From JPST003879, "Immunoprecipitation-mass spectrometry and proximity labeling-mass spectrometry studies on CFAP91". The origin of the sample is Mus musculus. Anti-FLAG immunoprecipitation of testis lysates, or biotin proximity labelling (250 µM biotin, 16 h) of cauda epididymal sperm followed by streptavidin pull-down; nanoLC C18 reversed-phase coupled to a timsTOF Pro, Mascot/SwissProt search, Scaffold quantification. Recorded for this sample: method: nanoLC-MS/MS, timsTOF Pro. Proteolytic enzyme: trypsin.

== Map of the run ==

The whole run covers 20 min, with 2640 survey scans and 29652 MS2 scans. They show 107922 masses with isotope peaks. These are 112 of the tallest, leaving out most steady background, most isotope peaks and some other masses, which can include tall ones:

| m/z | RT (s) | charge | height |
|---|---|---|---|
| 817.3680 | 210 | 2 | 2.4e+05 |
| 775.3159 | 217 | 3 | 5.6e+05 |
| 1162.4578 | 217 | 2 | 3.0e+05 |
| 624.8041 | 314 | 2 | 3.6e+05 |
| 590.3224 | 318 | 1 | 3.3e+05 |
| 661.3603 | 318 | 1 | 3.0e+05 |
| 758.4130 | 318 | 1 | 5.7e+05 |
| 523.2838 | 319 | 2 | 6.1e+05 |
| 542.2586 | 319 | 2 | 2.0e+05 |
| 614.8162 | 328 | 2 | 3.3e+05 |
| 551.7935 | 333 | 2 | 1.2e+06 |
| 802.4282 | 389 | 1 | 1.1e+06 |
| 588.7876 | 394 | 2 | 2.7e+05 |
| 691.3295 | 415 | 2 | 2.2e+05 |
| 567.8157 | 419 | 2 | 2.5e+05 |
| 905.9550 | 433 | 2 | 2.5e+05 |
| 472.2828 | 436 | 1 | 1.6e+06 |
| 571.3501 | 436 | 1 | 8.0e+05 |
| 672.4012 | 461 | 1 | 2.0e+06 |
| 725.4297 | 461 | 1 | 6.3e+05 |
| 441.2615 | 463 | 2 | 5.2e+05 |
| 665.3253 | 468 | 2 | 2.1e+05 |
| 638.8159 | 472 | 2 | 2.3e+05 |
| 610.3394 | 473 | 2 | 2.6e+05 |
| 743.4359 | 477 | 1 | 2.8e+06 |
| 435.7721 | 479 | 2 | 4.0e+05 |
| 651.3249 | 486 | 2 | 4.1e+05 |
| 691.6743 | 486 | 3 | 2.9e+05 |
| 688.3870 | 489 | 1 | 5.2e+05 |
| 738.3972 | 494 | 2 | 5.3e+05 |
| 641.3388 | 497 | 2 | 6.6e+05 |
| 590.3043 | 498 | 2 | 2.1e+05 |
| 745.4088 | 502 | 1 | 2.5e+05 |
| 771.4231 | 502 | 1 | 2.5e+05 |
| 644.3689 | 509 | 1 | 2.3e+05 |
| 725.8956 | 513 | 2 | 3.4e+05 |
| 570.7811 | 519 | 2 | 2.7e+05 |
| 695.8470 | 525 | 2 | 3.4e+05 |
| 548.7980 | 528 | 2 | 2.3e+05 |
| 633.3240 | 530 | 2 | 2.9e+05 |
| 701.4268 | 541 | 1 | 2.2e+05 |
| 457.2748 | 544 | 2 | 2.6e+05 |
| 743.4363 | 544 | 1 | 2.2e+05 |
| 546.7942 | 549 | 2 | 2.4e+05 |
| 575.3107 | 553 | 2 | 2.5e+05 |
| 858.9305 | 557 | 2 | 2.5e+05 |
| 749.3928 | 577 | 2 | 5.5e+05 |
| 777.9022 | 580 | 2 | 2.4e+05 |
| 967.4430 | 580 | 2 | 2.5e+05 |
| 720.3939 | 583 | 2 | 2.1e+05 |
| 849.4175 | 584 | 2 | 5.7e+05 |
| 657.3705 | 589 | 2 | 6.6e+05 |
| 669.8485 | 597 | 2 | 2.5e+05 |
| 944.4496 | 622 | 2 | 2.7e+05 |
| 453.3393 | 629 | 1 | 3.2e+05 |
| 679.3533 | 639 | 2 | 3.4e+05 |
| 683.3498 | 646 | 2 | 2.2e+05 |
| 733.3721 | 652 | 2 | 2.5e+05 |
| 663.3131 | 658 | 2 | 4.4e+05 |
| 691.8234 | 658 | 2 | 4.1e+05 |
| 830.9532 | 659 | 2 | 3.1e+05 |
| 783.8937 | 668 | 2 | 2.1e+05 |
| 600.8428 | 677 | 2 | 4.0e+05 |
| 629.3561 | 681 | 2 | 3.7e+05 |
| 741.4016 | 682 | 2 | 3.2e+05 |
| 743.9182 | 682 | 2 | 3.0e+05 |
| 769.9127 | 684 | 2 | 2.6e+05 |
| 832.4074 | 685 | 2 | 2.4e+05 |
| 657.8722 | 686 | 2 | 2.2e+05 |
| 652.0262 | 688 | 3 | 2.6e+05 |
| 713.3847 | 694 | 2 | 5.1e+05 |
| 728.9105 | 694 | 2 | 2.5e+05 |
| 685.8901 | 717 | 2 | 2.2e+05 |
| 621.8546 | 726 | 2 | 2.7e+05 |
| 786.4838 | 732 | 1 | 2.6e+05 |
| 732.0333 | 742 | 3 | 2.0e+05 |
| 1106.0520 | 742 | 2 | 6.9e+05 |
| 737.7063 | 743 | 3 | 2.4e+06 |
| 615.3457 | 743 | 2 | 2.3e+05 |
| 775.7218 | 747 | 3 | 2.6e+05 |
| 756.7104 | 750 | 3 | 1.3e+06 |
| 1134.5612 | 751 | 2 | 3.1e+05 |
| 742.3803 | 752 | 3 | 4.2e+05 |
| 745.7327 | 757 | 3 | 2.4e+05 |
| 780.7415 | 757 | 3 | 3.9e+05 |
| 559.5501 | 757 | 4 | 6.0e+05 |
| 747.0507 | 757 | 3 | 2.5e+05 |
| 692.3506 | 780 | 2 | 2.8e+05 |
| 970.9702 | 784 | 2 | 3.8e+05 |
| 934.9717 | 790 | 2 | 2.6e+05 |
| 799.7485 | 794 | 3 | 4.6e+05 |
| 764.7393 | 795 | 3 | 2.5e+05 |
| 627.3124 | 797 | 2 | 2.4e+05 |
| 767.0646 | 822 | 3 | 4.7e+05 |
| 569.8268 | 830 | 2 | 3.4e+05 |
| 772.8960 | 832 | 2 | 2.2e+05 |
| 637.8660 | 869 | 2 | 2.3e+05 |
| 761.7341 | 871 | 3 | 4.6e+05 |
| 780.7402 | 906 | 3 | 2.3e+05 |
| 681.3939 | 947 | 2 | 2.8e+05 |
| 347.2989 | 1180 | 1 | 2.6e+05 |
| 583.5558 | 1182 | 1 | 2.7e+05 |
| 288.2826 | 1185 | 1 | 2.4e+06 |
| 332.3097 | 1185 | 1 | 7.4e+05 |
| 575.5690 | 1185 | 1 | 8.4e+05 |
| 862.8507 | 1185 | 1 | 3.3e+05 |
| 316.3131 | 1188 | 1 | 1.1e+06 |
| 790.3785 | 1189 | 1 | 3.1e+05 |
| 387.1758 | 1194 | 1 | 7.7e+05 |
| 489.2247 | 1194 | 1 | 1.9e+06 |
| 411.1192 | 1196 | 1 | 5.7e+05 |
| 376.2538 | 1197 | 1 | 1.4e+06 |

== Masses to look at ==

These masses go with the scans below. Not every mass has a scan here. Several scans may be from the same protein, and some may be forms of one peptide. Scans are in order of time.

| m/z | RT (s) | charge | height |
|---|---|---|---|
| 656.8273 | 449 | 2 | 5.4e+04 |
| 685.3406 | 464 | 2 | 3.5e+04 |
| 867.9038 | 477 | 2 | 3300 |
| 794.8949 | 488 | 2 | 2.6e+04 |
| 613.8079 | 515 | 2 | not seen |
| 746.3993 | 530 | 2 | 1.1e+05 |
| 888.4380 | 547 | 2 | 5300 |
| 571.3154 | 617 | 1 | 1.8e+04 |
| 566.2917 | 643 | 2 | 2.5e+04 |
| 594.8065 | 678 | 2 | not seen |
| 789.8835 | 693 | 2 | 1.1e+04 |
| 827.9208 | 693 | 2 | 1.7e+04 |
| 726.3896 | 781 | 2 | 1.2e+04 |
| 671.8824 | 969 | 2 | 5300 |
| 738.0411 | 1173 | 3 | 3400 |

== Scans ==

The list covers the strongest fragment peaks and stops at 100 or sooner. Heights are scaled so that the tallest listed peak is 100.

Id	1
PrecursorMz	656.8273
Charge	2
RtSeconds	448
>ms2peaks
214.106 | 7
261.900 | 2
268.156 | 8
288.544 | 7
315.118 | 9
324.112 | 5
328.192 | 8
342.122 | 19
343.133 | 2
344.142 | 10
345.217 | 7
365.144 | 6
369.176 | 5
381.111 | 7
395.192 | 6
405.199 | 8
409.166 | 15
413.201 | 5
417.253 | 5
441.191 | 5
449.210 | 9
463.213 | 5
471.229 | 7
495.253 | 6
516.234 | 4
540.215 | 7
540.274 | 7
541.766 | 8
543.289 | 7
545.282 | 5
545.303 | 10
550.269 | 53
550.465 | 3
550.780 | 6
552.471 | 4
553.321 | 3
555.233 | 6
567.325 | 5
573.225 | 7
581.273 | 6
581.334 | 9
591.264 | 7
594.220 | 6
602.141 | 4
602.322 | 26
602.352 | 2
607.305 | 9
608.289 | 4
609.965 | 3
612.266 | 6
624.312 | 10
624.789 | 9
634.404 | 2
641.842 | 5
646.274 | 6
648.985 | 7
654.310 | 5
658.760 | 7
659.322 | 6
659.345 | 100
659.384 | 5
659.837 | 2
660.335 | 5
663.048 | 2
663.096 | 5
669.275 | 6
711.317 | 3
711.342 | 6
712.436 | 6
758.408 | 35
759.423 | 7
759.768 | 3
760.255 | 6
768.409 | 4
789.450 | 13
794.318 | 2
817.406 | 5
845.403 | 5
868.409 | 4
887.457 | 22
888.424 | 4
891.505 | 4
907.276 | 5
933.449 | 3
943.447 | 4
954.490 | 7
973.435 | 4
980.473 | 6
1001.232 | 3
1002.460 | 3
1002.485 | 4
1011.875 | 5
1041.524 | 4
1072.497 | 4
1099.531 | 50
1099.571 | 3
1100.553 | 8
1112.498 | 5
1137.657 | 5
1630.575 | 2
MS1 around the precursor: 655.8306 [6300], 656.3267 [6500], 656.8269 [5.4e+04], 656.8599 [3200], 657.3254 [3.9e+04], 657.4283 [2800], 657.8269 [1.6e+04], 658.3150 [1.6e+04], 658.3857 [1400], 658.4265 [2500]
Top hit: VNPDEVGGEALGR
How sure: 0.99
From: Hemoglobin subunit beta-2 (Hbb-b2, P02089) (or a close relative)
Peaks accounted for: 328.192: y3-NH3, 344.142: int. DEV, 409.166: b4-NH3, 541.766: y11-NH3^2+, 545.303: y5, 550.269: y11^2+, 555.233: b5, 602.322: y6, 607.305: y12^2+, 654.310: b6, 659.345: y7, 711.342: b7, 758.408: y8, 887.457: y9, 1002.485: y10, 1099.531: y11

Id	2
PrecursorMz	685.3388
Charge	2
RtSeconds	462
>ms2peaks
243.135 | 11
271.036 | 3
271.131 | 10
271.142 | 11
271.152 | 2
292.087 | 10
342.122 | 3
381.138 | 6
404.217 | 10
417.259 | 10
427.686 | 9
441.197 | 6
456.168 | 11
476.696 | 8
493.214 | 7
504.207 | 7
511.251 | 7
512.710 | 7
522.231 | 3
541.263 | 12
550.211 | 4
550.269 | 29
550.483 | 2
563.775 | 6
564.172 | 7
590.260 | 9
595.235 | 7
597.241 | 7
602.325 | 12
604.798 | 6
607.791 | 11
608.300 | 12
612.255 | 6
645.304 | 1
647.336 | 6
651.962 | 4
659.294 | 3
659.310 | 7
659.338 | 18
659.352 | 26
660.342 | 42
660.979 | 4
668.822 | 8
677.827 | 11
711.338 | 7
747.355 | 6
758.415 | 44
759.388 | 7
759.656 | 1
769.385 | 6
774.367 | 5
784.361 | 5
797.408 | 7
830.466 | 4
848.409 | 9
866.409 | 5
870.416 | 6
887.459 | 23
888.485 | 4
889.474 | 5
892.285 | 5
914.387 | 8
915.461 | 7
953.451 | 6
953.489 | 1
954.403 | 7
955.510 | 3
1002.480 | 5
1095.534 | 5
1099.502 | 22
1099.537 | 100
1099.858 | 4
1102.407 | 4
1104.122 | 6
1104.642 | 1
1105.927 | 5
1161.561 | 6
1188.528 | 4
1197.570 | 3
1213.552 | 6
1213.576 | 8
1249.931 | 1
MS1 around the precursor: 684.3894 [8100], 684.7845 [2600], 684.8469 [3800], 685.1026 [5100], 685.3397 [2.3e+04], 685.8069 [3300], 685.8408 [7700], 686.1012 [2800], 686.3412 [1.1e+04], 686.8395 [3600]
Against scan 1, this peptide measures about 57.02 Da heavier. The peaks in common include that scan's y6, y7, y8, y9, y10, y11 and y11^2+. Shifted by that mass: scan 1's b5 to 612.255, b6 to 711.338.
Top hit: [Carbamidomethyl]-VNPDEVGGEALGR
How sure: 0.80
From: Hemoglobin subunit beta-2 (Hbb-b2, P02089) (or a close relative), if the peptide is right
Peaks accounted for: 271.142: b2, 441.197: int. PDEV, 541.263: y11-H2O^2+, 550.269: y11^2+, 595.235: b5-NH3, 602.325: y6, 612.255: b5, 659.352: y7, 711.338: b6, 758.415: y8, 870.416: y9-NH3, 887.459: y9, 954.403: b9, 1002.480: y10, 1099.537: y11, 1213.576: y12

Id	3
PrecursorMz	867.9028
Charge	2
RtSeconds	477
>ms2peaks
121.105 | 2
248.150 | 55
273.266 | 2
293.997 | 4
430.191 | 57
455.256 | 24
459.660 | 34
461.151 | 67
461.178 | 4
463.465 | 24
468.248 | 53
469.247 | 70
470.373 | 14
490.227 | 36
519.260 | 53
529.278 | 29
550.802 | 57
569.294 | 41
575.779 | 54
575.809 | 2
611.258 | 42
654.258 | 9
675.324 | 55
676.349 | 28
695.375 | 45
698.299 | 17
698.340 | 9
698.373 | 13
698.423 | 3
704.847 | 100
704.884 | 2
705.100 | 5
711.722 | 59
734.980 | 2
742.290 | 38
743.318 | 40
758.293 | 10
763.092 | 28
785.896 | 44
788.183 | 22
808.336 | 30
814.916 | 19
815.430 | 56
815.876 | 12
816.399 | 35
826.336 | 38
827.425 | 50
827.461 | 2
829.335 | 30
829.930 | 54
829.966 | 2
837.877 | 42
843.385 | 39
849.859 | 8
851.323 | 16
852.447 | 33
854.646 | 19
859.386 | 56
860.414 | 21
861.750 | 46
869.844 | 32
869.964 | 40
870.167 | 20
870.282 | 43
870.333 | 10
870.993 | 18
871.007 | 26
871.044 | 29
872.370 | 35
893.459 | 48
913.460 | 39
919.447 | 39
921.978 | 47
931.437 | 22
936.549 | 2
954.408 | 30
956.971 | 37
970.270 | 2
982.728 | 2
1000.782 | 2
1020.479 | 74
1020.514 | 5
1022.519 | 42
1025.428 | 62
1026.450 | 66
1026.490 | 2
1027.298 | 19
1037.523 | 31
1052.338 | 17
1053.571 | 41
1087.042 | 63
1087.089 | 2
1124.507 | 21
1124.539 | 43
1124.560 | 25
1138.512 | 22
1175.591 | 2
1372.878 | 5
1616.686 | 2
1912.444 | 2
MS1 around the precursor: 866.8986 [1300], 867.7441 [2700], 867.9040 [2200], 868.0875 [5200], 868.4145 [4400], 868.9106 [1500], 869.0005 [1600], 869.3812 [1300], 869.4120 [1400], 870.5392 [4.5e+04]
Top hit: unassigned

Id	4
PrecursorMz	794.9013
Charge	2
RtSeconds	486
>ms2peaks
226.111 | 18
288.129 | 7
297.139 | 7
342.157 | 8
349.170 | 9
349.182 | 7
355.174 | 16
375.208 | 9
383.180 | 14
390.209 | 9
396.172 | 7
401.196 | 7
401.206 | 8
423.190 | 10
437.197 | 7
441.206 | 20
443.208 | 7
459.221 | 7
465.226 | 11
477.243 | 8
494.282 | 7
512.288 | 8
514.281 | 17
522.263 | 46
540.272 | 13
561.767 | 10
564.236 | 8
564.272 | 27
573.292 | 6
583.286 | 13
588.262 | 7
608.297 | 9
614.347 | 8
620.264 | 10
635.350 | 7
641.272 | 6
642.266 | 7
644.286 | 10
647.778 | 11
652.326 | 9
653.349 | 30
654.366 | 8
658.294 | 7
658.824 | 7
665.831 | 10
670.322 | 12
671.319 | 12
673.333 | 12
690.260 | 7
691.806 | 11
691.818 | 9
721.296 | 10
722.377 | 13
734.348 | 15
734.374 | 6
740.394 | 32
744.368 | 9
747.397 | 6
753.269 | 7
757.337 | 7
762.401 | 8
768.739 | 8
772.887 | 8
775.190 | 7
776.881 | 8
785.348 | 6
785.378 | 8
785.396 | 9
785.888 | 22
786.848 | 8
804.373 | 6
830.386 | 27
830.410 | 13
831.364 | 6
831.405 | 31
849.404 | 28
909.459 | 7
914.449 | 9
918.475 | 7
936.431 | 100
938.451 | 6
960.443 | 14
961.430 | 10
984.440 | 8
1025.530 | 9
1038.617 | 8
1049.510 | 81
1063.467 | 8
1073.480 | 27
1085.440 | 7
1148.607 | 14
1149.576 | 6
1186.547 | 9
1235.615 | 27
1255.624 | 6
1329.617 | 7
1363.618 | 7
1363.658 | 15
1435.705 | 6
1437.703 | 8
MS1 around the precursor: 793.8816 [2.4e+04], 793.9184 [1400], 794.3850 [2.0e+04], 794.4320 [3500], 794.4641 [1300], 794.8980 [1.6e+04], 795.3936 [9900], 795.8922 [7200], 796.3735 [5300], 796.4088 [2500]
Top hit: [Carbamidomethyl]-SGPLAGISLGMVGC[Carbamidomethyl]GR
How sure: 0.25
From: Muscular chloride channel 1 (Clc1, O89021), if the peptide is right
Peaks accounted for: 522.263: b6-H2O, 540.272: b6, 635.350: b7-H2O, 653.349: b7, 722.377: b8-H2O, 740.394: b8, 785.888: prec-H2O^2+, 849.404: y8, 936.431: y9, 1049.510: y10

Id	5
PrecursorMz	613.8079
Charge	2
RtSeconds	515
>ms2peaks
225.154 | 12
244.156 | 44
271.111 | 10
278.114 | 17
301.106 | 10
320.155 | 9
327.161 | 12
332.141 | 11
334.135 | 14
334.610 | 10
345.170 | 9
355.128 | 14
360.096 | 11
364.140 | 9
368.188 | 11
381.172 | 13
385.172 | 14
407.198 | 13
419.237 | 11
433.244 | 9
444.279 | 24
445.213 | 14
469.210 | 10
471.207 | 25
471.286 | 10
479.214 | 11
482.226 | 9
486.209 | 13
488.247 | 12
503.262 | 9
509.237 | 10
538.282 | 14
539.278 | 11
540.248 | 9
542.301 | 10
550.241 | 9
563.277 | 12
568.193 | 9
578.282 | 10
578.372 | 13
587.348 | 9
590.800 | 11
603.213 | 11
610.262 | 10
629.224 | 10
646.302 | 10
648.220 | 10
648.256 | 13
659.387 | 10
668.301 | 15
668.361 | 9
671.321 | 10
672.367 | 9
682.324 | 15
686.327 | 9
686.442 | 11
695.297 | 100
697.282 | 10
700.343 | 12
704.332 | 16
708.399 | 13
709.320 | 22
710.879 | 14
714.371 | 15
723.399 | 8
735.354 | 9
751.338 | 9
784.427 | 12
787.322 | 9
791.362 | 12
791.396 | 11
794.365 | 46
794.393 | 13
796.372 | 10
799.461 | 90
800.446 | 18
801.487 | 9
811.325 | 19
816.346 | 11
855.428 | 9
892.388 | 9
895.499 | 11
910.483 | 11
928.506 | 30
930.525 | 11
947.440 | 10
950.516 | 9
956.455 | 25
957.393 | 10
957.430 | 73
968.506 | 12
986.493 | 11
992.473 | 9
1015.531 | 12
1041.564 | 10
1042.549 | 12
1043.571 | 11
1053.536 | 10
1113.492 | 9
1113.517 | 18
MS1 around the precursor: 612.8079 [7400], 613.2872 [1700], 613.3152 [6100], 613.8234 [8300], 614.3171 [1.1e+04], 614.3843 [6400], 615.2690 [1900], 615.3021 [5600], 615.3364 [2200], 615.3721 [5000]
Top hit: IGVYVSNMTDK
How sure: 0.90
From: IQ motif and ubiquitin-like domain-containing protein (Iqub, Q8CDK3)
Peaks accounted for: 345.170: y3-H2O, 433.244: b4, 479.214: y8^2+, 695.297: y6, 794.365: y7, 957.430: y8, 1113.517: y10

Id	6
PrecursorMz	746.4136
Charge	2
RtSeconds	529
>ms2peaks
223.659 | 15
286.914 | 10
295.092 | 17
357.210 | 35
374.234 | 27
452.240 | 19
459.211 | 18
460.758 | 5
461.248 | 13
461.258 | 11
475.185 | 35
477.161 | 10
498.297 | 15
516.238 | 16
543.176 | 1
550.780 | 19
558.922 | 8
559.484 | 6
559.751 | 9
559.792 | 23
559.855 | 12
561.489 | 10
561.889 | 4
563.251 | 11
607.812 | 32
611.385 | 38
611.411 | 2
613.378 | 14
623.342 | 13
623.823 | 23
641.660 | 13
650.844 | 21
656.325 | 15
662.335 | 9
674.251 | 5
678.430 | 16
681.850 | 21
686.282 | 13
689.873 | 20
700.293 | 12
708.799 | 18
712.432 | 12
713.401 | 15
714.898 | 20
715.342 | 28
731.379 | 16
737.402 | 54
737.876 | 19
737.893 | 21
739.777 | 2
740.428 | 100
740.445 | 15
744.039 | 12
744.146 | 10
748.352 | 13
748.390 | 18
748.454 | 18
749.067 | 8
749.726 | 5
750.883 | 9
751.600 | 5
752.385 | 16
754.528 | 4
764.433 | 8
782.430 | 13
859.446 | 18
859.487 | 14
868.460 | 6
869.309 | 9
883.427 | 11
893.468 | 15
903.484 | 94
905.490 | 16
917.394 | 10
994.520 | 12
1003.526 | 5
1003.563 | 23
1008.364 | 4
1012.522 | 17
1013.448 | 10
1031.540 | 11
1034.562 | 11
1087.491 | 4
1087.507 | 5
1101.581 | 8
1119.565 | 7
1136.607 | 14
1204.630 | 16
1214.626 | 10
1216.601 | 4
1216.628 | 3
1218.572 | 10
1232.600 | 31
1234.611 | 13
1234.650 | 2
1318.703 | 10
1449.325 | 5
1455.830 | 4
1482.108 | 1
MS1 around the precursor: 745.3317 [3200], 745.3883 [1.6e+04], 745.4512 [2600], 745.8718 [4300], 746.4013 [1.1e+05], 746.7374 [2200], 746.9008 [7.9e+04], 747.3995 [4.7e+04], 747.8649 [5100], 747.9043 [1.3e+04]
Top hit: RVELIEYQSNIK
How sure: 0.98
From: Testicular spindle-associated protein SHCBP1L (Shcbp1l, Q3TTP0)
Peaks accounted for: 357.210: y3-NH3, 374.234: y3, 452.240: b7^2+, 461.258: y4, 498.297: b4, 550.780: b9-H2O^2+, 559.792: b9^2+, 607.812: b10-H2O^2+, 611.385: b5, 712.432: a6, 737.402: prec-H2O^2+, 737.893: prec-NH3^2+, 740.428: b6, 752.385: y6, 903.484: b7, 994.520: y8, 1031.540: b8, 1214.626: b10-H2O, 1232.600: b10, 1318.703: y11-NH3

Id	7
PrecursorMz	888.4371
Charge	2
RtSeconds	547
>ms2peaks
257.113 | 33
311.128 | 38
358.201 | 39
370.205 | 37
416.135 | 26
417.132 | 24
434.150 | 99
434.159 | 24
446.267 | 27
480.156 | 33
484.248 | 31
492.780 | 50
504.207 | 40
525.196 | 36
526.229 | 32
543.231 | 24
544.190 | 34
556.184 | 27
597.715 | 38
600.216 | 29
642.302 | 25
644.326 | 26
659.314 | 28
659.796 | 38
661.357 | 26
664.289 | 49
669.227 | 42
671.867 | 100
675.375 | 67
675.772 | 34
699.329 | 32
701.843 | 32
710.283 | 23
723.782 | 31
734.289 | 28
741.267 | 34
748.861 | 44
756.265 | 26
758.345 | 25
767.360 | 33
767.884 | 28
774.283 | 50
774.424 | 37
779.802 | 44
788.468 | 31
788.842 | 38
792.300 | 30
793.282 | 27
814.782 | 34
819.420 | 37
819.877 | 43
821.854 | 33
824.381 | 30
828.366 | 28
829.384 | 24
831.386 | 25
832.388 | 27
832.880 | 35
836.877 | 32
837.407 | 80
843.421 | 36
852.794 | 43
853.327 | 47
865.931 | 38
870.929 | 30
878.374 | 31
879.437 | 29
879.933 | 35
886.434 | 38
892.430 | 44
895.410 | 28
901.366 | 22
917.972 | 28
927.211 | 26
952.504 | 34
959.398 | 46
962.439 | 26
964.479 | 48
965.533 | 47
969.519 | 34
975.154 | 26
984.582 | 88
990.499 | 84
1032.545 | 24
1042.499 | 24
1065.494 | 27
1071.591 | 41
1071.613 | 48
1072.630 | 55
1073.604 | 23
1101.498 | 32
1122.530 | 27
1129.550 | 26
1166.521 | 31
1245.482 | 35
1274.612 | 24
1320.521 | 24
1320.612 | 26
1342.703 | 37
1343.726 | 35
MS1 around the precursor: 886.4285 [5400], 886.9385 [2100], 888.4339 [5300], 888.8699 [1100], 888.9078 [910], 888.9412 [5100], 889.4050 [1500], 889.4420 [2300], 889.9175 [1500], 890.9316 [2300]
Top hit: [Carbamidomethyl]-SSSDPSSSPVLQTSLAR
How sure: 0.30
Not ruled out: SSSD[Carbamidomethyl]PSSSPVLQTSLAR - 0.05
The site of the modification is ambiguous.
From: Importin-4 (Ipo4, Q8VI75), if the peptide is right
Peaks accounted for under the best match: 416.135: b4-H2O, 434.150: b4, 446.267: y4, 600.216: b6-H2O, 671.867: y13^2+, 675.375: y6, 774.283: b8-H2O, 788.468: y7, 792.300: b8, 879.437: prec-H2O^2+, 879.933: prec-NH3^2+, 984.582: y9, 1071.613: y10, 1101.498: b11

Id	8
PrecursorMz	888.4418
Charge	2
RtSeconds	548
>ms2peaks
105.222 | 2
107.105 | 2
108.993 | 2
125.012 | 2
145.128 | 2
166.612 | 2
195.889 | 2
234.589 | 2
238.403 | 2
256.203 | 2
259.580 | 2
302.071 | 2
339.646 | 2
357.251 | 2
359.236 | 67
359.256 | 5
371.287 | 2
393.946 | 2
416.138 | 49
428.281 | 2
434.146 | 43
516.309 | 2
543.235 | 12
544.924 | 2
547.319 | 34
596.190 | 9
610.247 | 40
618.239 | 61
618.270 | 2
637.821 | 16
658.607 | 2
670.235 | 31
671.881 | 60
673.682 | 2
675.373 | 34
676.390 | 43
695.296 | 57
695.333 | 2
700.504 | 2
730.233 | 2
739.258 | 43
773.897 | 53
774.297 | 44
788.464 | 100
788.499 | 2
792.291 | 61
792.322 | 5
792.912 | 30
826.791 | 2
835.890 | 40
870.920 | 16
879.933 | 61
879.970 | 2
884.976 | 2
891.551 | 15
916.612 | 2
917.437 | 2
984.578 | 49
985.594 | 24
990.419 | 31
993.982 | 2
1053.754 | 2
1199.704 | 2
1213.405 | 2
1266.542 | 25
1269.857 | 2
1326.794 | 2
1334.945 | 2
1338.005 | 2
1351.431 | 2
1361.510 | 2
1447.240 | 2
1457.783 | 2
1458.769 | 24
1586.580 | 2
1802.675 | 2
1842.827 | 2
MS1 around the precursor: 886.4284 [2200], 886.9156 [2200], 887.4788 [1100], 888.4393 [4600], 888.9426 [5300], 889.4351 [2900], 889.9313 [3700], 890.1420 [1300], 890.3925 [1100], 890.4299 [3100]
Top hit: [Carbamidomethyl]-SSSDPSSSPVLQTSLAR
How sure: 0.75
From: Importin-4 (Ipo4, Q8VI75), if the peptide is right
Peaks accounted for: 359.236: y3, 416.138: b4-H2O, 434.146: b4, 547.319: y5, 618.239: b6, 671.881: y13^2+, 675.373: y6, 774.297: b8-H2O, 788.464: y7, 792.291: b8, 879.933: prec-NH3^2+, 984.578: y9, 1457.783: y14

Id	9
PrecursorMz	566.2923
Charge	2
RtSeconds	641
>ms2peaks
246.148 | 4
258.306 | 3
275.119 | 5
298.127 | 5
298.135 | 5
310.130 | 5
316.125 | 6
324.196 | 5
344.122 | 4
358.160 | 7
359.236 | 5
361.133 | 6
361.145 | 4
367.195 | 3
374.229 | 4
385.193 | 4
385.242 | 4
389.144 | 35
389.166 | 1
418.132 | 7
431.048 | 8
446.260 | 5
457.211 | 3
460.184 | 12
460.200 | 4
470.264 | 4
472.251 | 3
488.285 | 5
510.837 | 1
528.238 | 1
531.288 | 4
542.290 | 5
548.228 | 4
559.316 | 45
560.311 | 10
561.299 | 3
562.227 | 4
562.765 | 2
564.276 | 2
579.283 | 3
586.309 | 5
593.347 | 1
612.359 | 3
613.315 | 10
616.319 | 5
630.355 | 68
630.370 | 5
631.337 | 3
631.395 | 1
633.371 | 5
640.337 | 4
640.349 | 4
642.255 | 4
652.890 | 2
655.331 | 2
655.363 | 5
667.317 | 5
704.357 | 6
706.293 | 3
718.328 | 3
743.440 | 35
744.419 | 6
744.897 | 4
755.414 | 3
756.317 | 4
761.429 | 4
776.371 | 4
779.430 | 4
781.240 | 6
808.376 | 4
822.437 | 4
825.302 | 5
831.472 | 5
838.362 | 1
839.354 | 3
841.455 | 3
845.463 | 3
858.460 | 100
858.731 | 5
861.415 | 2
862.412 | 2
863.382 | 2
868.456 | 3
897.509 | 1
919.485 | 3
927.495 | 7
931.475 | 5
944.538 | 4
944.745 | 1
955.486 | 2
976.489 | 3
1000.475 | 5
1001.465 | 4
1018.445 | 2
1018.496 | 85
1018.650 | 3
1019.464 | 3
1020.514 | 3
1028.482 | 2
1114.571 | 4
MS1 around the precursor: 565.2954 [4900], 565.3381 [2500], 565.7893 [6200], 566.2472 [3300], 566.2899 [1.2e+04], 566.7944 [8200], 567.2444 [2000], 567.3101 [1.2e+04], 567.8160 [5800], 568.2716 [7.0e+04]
Top hit: IC[Carbamidomethyl]DIAAELAR
How sure: 0.99
From: Importin-5 (Ipo5, Q8BKC5)
Peaks accounted for: 359.236: y3, 389.144: b3, 460.184: int. C[Carbamidomethyl]DIA, 470.264: y4-H2O, 488.285: y4, 542.290: y5-NH3, 559.316: y5, 630.355: y6, 743.440: y7, 841.455: y8-NH3, 858.460: y8, 1000.475: y9-H2O, 1001.465: y9-NH3, 1018.496: y9

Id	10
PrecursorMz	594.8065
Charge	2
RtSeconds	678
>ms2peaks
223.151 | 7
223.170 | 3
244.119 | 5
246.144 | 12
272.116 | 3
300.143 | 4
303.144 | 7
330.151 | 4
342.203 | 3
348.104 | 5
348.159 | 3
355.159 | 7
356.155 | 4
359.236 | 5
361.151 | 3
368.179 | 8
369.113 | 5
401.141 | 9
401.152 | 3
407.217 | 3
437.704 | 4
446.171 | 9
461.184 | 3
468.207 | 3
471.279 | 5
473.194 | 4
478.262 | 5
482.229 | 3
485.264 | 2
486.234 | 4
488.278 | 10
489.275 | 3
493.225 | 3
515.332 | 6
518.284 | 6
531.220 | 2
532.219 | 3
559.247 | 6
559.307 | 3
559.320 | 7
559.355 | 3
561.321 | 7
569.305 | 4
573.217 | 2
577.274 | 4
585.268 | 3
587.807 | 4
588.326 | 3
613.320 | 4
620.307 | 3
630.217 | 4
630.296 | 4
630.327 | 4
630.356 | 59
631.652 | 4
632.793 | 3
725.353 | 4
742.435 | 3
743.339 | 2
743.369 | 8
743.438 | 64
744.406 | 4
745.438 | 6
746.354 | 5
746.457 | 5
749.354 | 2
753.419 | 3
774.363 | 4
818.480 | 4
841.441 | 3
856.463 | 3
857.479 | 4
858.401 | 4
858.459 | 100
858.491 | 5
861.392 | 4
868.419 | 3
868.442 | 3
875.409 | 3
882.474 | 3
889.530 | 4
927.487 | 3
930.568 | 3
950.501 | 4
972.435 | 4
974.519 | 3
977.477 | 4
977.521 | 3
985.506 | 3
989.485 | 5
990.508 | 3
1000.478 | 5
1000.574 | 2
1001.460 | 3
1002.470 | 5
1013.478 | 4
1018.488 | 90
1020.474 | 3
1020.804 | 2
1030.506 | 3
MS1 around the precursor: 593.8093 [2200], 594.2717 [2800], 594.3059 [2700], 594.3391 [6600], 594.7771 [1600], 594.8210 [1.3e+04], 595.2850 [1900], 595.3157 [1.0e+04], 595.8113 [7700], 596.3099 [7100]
Compared with scan 9, this peptide measures about 57.03 Da heavier. Shared peaks include scan 9's y3, y4, y5, y6, y7, y8 and y9. Moved by the same mass: scan 9's b3 to 446.171.
Top hit: [Carbamidomethyl]-IC[Carbamidomethyl]DIAAELAR
How sure: 0.85
From: Importin-5 (Ipo5, Q8BKC5)
Peaks accounted for: 303.144: a2, 359.236: y3, 446.171: b3, 488.278: y4, 559.247: b4, 559.320: y5, 613.320: y6-NH3, 630.296: b5, 630.356: y6, 743.438: y7, 841.441: y8-NH3, 858.459: y8, 1000.478: y9-H2O, 1001.460: y9-NH3, 1018.488: y9

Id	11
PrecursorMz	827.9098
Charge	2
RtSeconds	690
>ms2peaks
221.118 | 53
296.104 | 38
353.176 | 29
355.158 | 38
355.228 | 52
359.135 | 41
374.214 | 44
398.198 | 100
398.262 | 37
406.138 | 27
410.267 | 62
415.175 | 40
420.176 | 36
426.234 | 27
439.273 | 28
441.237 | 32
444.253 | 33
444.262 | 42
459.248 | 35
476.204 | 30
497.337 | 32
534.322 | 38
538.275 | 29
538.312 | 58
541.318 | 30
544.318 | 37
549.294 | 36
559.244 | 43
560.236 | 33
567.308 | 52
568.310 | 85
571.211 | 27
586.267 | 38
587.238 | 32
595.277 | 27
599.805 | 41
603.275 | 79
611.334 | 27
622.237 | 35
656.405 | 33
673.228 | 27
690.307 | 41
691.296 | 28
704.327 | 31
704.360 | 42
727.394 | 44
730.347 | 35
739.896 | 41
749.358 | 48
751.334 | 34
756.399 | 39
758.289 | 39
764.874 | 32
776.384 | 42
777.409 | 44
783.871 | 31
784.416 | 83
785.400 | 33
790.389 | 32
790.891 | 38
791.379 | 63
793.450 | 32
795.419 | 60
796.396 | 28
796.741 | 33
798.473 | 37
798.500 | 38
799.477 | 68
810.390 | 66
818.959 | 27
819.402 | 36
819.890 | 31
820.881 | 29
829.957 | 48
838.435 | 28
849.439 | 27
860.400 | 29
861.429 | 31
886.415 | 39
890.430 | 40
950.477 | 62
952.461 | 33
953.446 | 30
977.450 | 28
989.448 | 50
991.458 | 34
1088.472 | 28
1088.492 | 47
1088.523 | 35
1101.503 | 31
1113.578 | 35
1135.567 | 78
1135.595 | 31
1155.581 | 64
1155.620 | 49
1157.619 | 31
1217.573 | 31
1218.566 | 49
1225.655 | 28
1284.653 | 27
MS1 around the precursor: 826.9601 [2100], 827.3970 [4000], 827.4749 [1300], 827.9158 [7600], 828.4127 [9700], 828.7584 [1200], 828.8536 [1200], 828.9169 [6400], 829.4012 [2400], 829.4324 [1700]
Top hit: [Carbamidomethyl]-GPLLEVEAVSPSEDR
How sure: 0.40
From: Coiled-coil domain containing 30 (Ccdc30, A0A571BEJ8), if the peptide is right
Peaks accounted for: 549.294: b5-H2O, 567.308: b5, 603.275: y5, 690.307: y6, 777.409: b7-H2O, 795.419: b7, 819.402: prec-NH3^2+, 860.400: y8, 989.448: y9, 1088.523: y10, 1217.573: y11

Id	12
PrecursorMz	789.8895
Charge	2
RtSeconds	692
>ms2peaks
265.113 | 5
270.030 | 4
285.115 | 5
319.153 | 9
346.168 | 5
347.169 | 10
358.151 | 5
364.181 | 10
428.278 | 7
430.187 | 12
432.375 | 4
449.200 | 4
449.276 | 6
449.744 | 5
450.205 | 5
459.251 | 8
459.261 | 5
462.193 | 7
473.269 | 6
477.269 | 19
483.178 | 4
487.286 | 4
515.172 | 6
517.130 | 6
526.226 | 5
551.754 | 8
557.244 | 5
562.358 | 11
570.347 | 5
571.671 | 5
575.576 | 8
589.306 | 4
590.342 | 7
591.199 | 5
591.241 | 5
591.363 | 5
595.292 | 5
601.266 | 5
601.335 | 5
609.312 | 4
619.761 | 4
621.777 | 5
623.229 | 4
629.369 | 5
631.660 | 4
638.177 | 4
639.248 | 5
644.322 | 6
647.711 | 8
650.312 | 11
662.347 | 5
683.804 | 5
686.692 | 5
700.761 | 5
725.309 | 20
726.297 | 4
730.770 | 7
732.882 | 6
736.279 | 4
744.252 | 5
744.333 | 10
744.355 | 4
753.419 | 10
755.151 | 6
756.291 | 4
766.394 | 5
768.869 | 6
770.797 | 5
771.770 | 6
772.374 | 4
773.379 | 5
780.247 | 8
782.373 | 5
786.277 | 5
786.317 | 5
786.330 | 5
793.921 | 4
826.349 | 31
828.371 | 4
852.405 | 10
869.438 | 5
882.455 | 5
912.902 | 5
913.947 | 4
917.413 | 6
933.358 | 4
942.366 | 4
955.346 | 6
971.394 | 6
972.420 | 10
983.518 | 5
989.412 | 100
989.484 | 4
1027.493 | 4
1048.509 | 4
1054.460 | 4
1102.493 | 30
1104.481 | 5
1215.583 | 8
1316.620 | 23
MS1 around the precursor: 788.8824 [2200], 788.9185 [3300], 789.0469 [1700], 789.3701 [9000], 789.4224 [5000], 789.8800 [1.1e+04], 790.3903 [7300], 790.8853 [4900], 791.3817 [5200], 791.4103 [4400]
Top hit: YVTLIYTNYEN[Deamidated]GK
How sure: 0.95
From: Glutathione S-transferase P 1 (Gstp1, P19157)
Peaks accounted for: 319.153: y3, 346.168: b3-H2O, 364.181: b3, 430.187: y4-H2O, 459.261: b4-H2O, 477.269: b4, 551.754: y9^2+, 562.358: a5, 590.342: b5, 650.312: y11-NH3^2+, 725.309: y6, 753.419: b6, 826.349: y7, 971.394: y8-H2O, 989.412: y8, 1102.493: y9, 1215.583: y10, 1316.620: y11

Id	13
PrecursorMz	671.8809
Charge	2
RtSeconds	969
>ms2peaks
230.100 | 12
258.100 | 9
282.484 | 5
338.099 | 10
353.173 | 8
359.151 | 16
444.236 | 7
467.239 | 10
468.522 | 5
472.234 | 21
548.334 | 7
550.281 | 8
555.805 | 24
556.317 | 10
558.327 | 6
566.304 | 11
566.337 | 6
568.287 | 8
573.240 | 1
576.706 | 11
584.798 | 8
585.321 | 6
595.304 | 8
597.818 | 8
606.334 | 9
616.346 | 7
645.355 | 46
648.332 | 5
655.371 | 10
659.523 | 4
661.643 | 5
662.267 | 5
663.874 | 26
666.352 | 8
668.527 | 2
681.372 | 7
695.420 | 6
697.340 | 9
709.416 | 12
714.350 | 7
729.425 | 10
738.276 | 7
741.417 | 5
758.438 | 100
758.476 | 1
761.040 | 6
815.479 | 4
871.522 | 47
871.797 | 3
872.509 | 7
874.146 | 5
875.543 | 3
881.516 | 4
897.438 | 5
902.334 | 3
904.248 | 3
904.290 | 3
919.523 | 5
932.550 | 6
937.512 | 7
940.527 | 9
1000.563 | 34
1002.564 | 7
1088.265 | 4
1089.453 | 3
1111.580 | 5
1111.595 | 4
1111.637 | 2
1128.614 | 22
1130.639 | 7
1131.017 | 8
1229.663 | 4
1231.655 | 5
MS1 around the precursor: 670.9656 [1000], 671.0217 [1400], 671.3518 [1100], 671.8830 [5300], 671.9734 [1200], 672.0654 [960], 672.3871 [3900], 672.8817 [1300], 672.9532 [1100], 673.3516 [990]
Top hit: LTQEILELIDR
How sure: 0.99
From: IQ motif and ubiquitin-like domain-containing protein (Iqub, Q8CDK3)
Peaks accounted for: 359.151: int. TQE, 472.234: b4, 555.805: y9-H2O^2+, 568.287: b5-NH3, 585.321: b5, 606.334: y10-H2O^2+, 645.355: y5, 681.372: b6-NH3, 741.417: y6-NH3, 758.438: y6, 871.522: y7, 940.527: b8, 1000.563: y8, 1111.595: y9-NH3, 1128.614: y9, 1229.663: y10

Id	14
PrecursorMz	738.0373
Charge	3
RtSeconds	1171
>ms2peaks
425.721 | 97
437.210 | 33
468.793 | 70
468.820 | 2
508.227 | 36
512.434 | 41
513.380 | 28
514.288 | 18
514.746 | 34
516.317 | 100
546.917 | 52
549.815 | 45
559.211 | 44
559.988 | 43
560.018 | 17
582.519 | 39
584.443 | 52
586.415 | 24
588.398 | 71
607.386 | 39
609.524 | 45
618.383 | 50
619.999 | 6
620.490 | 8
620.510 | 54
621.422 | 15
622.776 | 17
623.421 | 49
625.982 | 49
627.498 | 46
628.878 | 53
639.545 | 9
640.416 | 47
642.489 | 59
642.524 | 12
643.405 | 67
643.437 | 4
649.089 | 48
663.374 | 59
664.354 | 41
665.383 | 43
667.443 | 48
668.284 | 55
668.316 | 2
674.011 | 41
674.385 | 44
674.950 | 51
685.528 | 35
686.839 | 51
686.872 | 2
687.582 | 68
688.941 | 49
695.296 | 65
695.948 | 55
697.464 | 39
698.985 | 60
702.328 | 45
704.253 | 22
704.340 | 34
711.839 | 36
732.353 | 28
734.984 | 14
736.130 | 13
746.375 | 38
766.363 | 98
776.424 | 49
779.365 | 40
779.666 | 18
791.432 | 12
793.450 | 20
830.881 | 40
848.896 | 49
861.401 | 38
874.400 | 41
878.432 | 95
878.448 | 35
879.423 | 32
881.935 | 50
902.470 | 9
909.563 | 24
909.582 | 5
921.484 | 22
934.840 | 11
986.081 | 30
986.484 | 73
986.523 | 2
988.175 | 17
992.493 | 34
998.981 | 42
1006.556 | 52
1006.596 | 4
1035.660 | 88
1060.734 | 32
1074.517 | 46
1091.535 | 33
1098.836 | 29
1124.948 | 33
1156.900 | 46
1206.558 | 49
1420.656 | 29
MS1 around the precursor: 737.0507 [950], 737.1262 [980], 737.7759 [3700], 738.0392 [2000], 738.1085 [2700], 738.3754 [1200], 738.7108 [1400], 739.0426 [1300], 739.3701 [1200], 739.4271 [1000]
Top hit: no confident match

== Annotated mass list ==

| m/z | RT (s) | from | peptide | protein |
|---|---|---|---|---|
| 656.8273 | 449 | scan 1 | VNPDEVGGEALGR | Hbb-b2 (or a close relative) |
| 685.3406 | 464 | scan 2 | [Carbamidomethyl]-VNPDEVGGEALGR (uncertain) | Hbb-b2 (or a close relative), if the peptide is right |
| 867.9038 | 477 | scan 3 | unassigned | - |
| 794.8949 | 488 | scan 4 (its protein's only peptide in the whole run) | [Carbamidomethyl]-SGPLAGISLGMVGC[Carbamidomethyl]GR (only a guess) | Clc1, if the peptide is right (rests on one peptide) |
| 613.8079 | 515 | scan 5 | IGVYVSNMTDK | Iqub |
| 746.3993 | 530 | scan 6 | RVELIEYQSNIK | Shcbp1l |
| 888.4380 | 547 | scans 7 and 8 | [Carbamidomethyl]-SSSDPSSSPVLQTSLAR (uncertain) | Ipo4, if the peptide is right |
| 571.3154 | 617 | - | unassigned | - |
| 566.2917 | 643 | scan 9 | IC[Carbamidomethyl]DIAAELAR | Ipo5 |
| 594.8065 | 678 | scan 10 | [Carbamidomethyl]-IC[Carbamidomethyl]DIAAELAR | Ipo5 |
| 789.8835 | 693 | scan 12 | YVTLIYTNYEN[Deamidated]GK | Gstp1 |
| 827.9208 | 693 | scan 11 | [Carbamidomethyl]-GPLLEVEAVSPSEDR (only a guess) | Ccdc30, if the peptide is right |
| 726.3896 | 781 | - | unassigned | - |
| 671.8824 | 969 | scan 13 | LTQEILELIDR | Iqub |
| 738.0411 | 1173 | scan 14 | unassigned | - |

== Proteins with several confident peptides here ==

- Scans 5 and 13: 2 peptides of IQ motif and ubiquitin-like domain-containing protein (Iqub, Q8CDK3). These scans cover residues 307-317 and 529-539 of its 788 residues.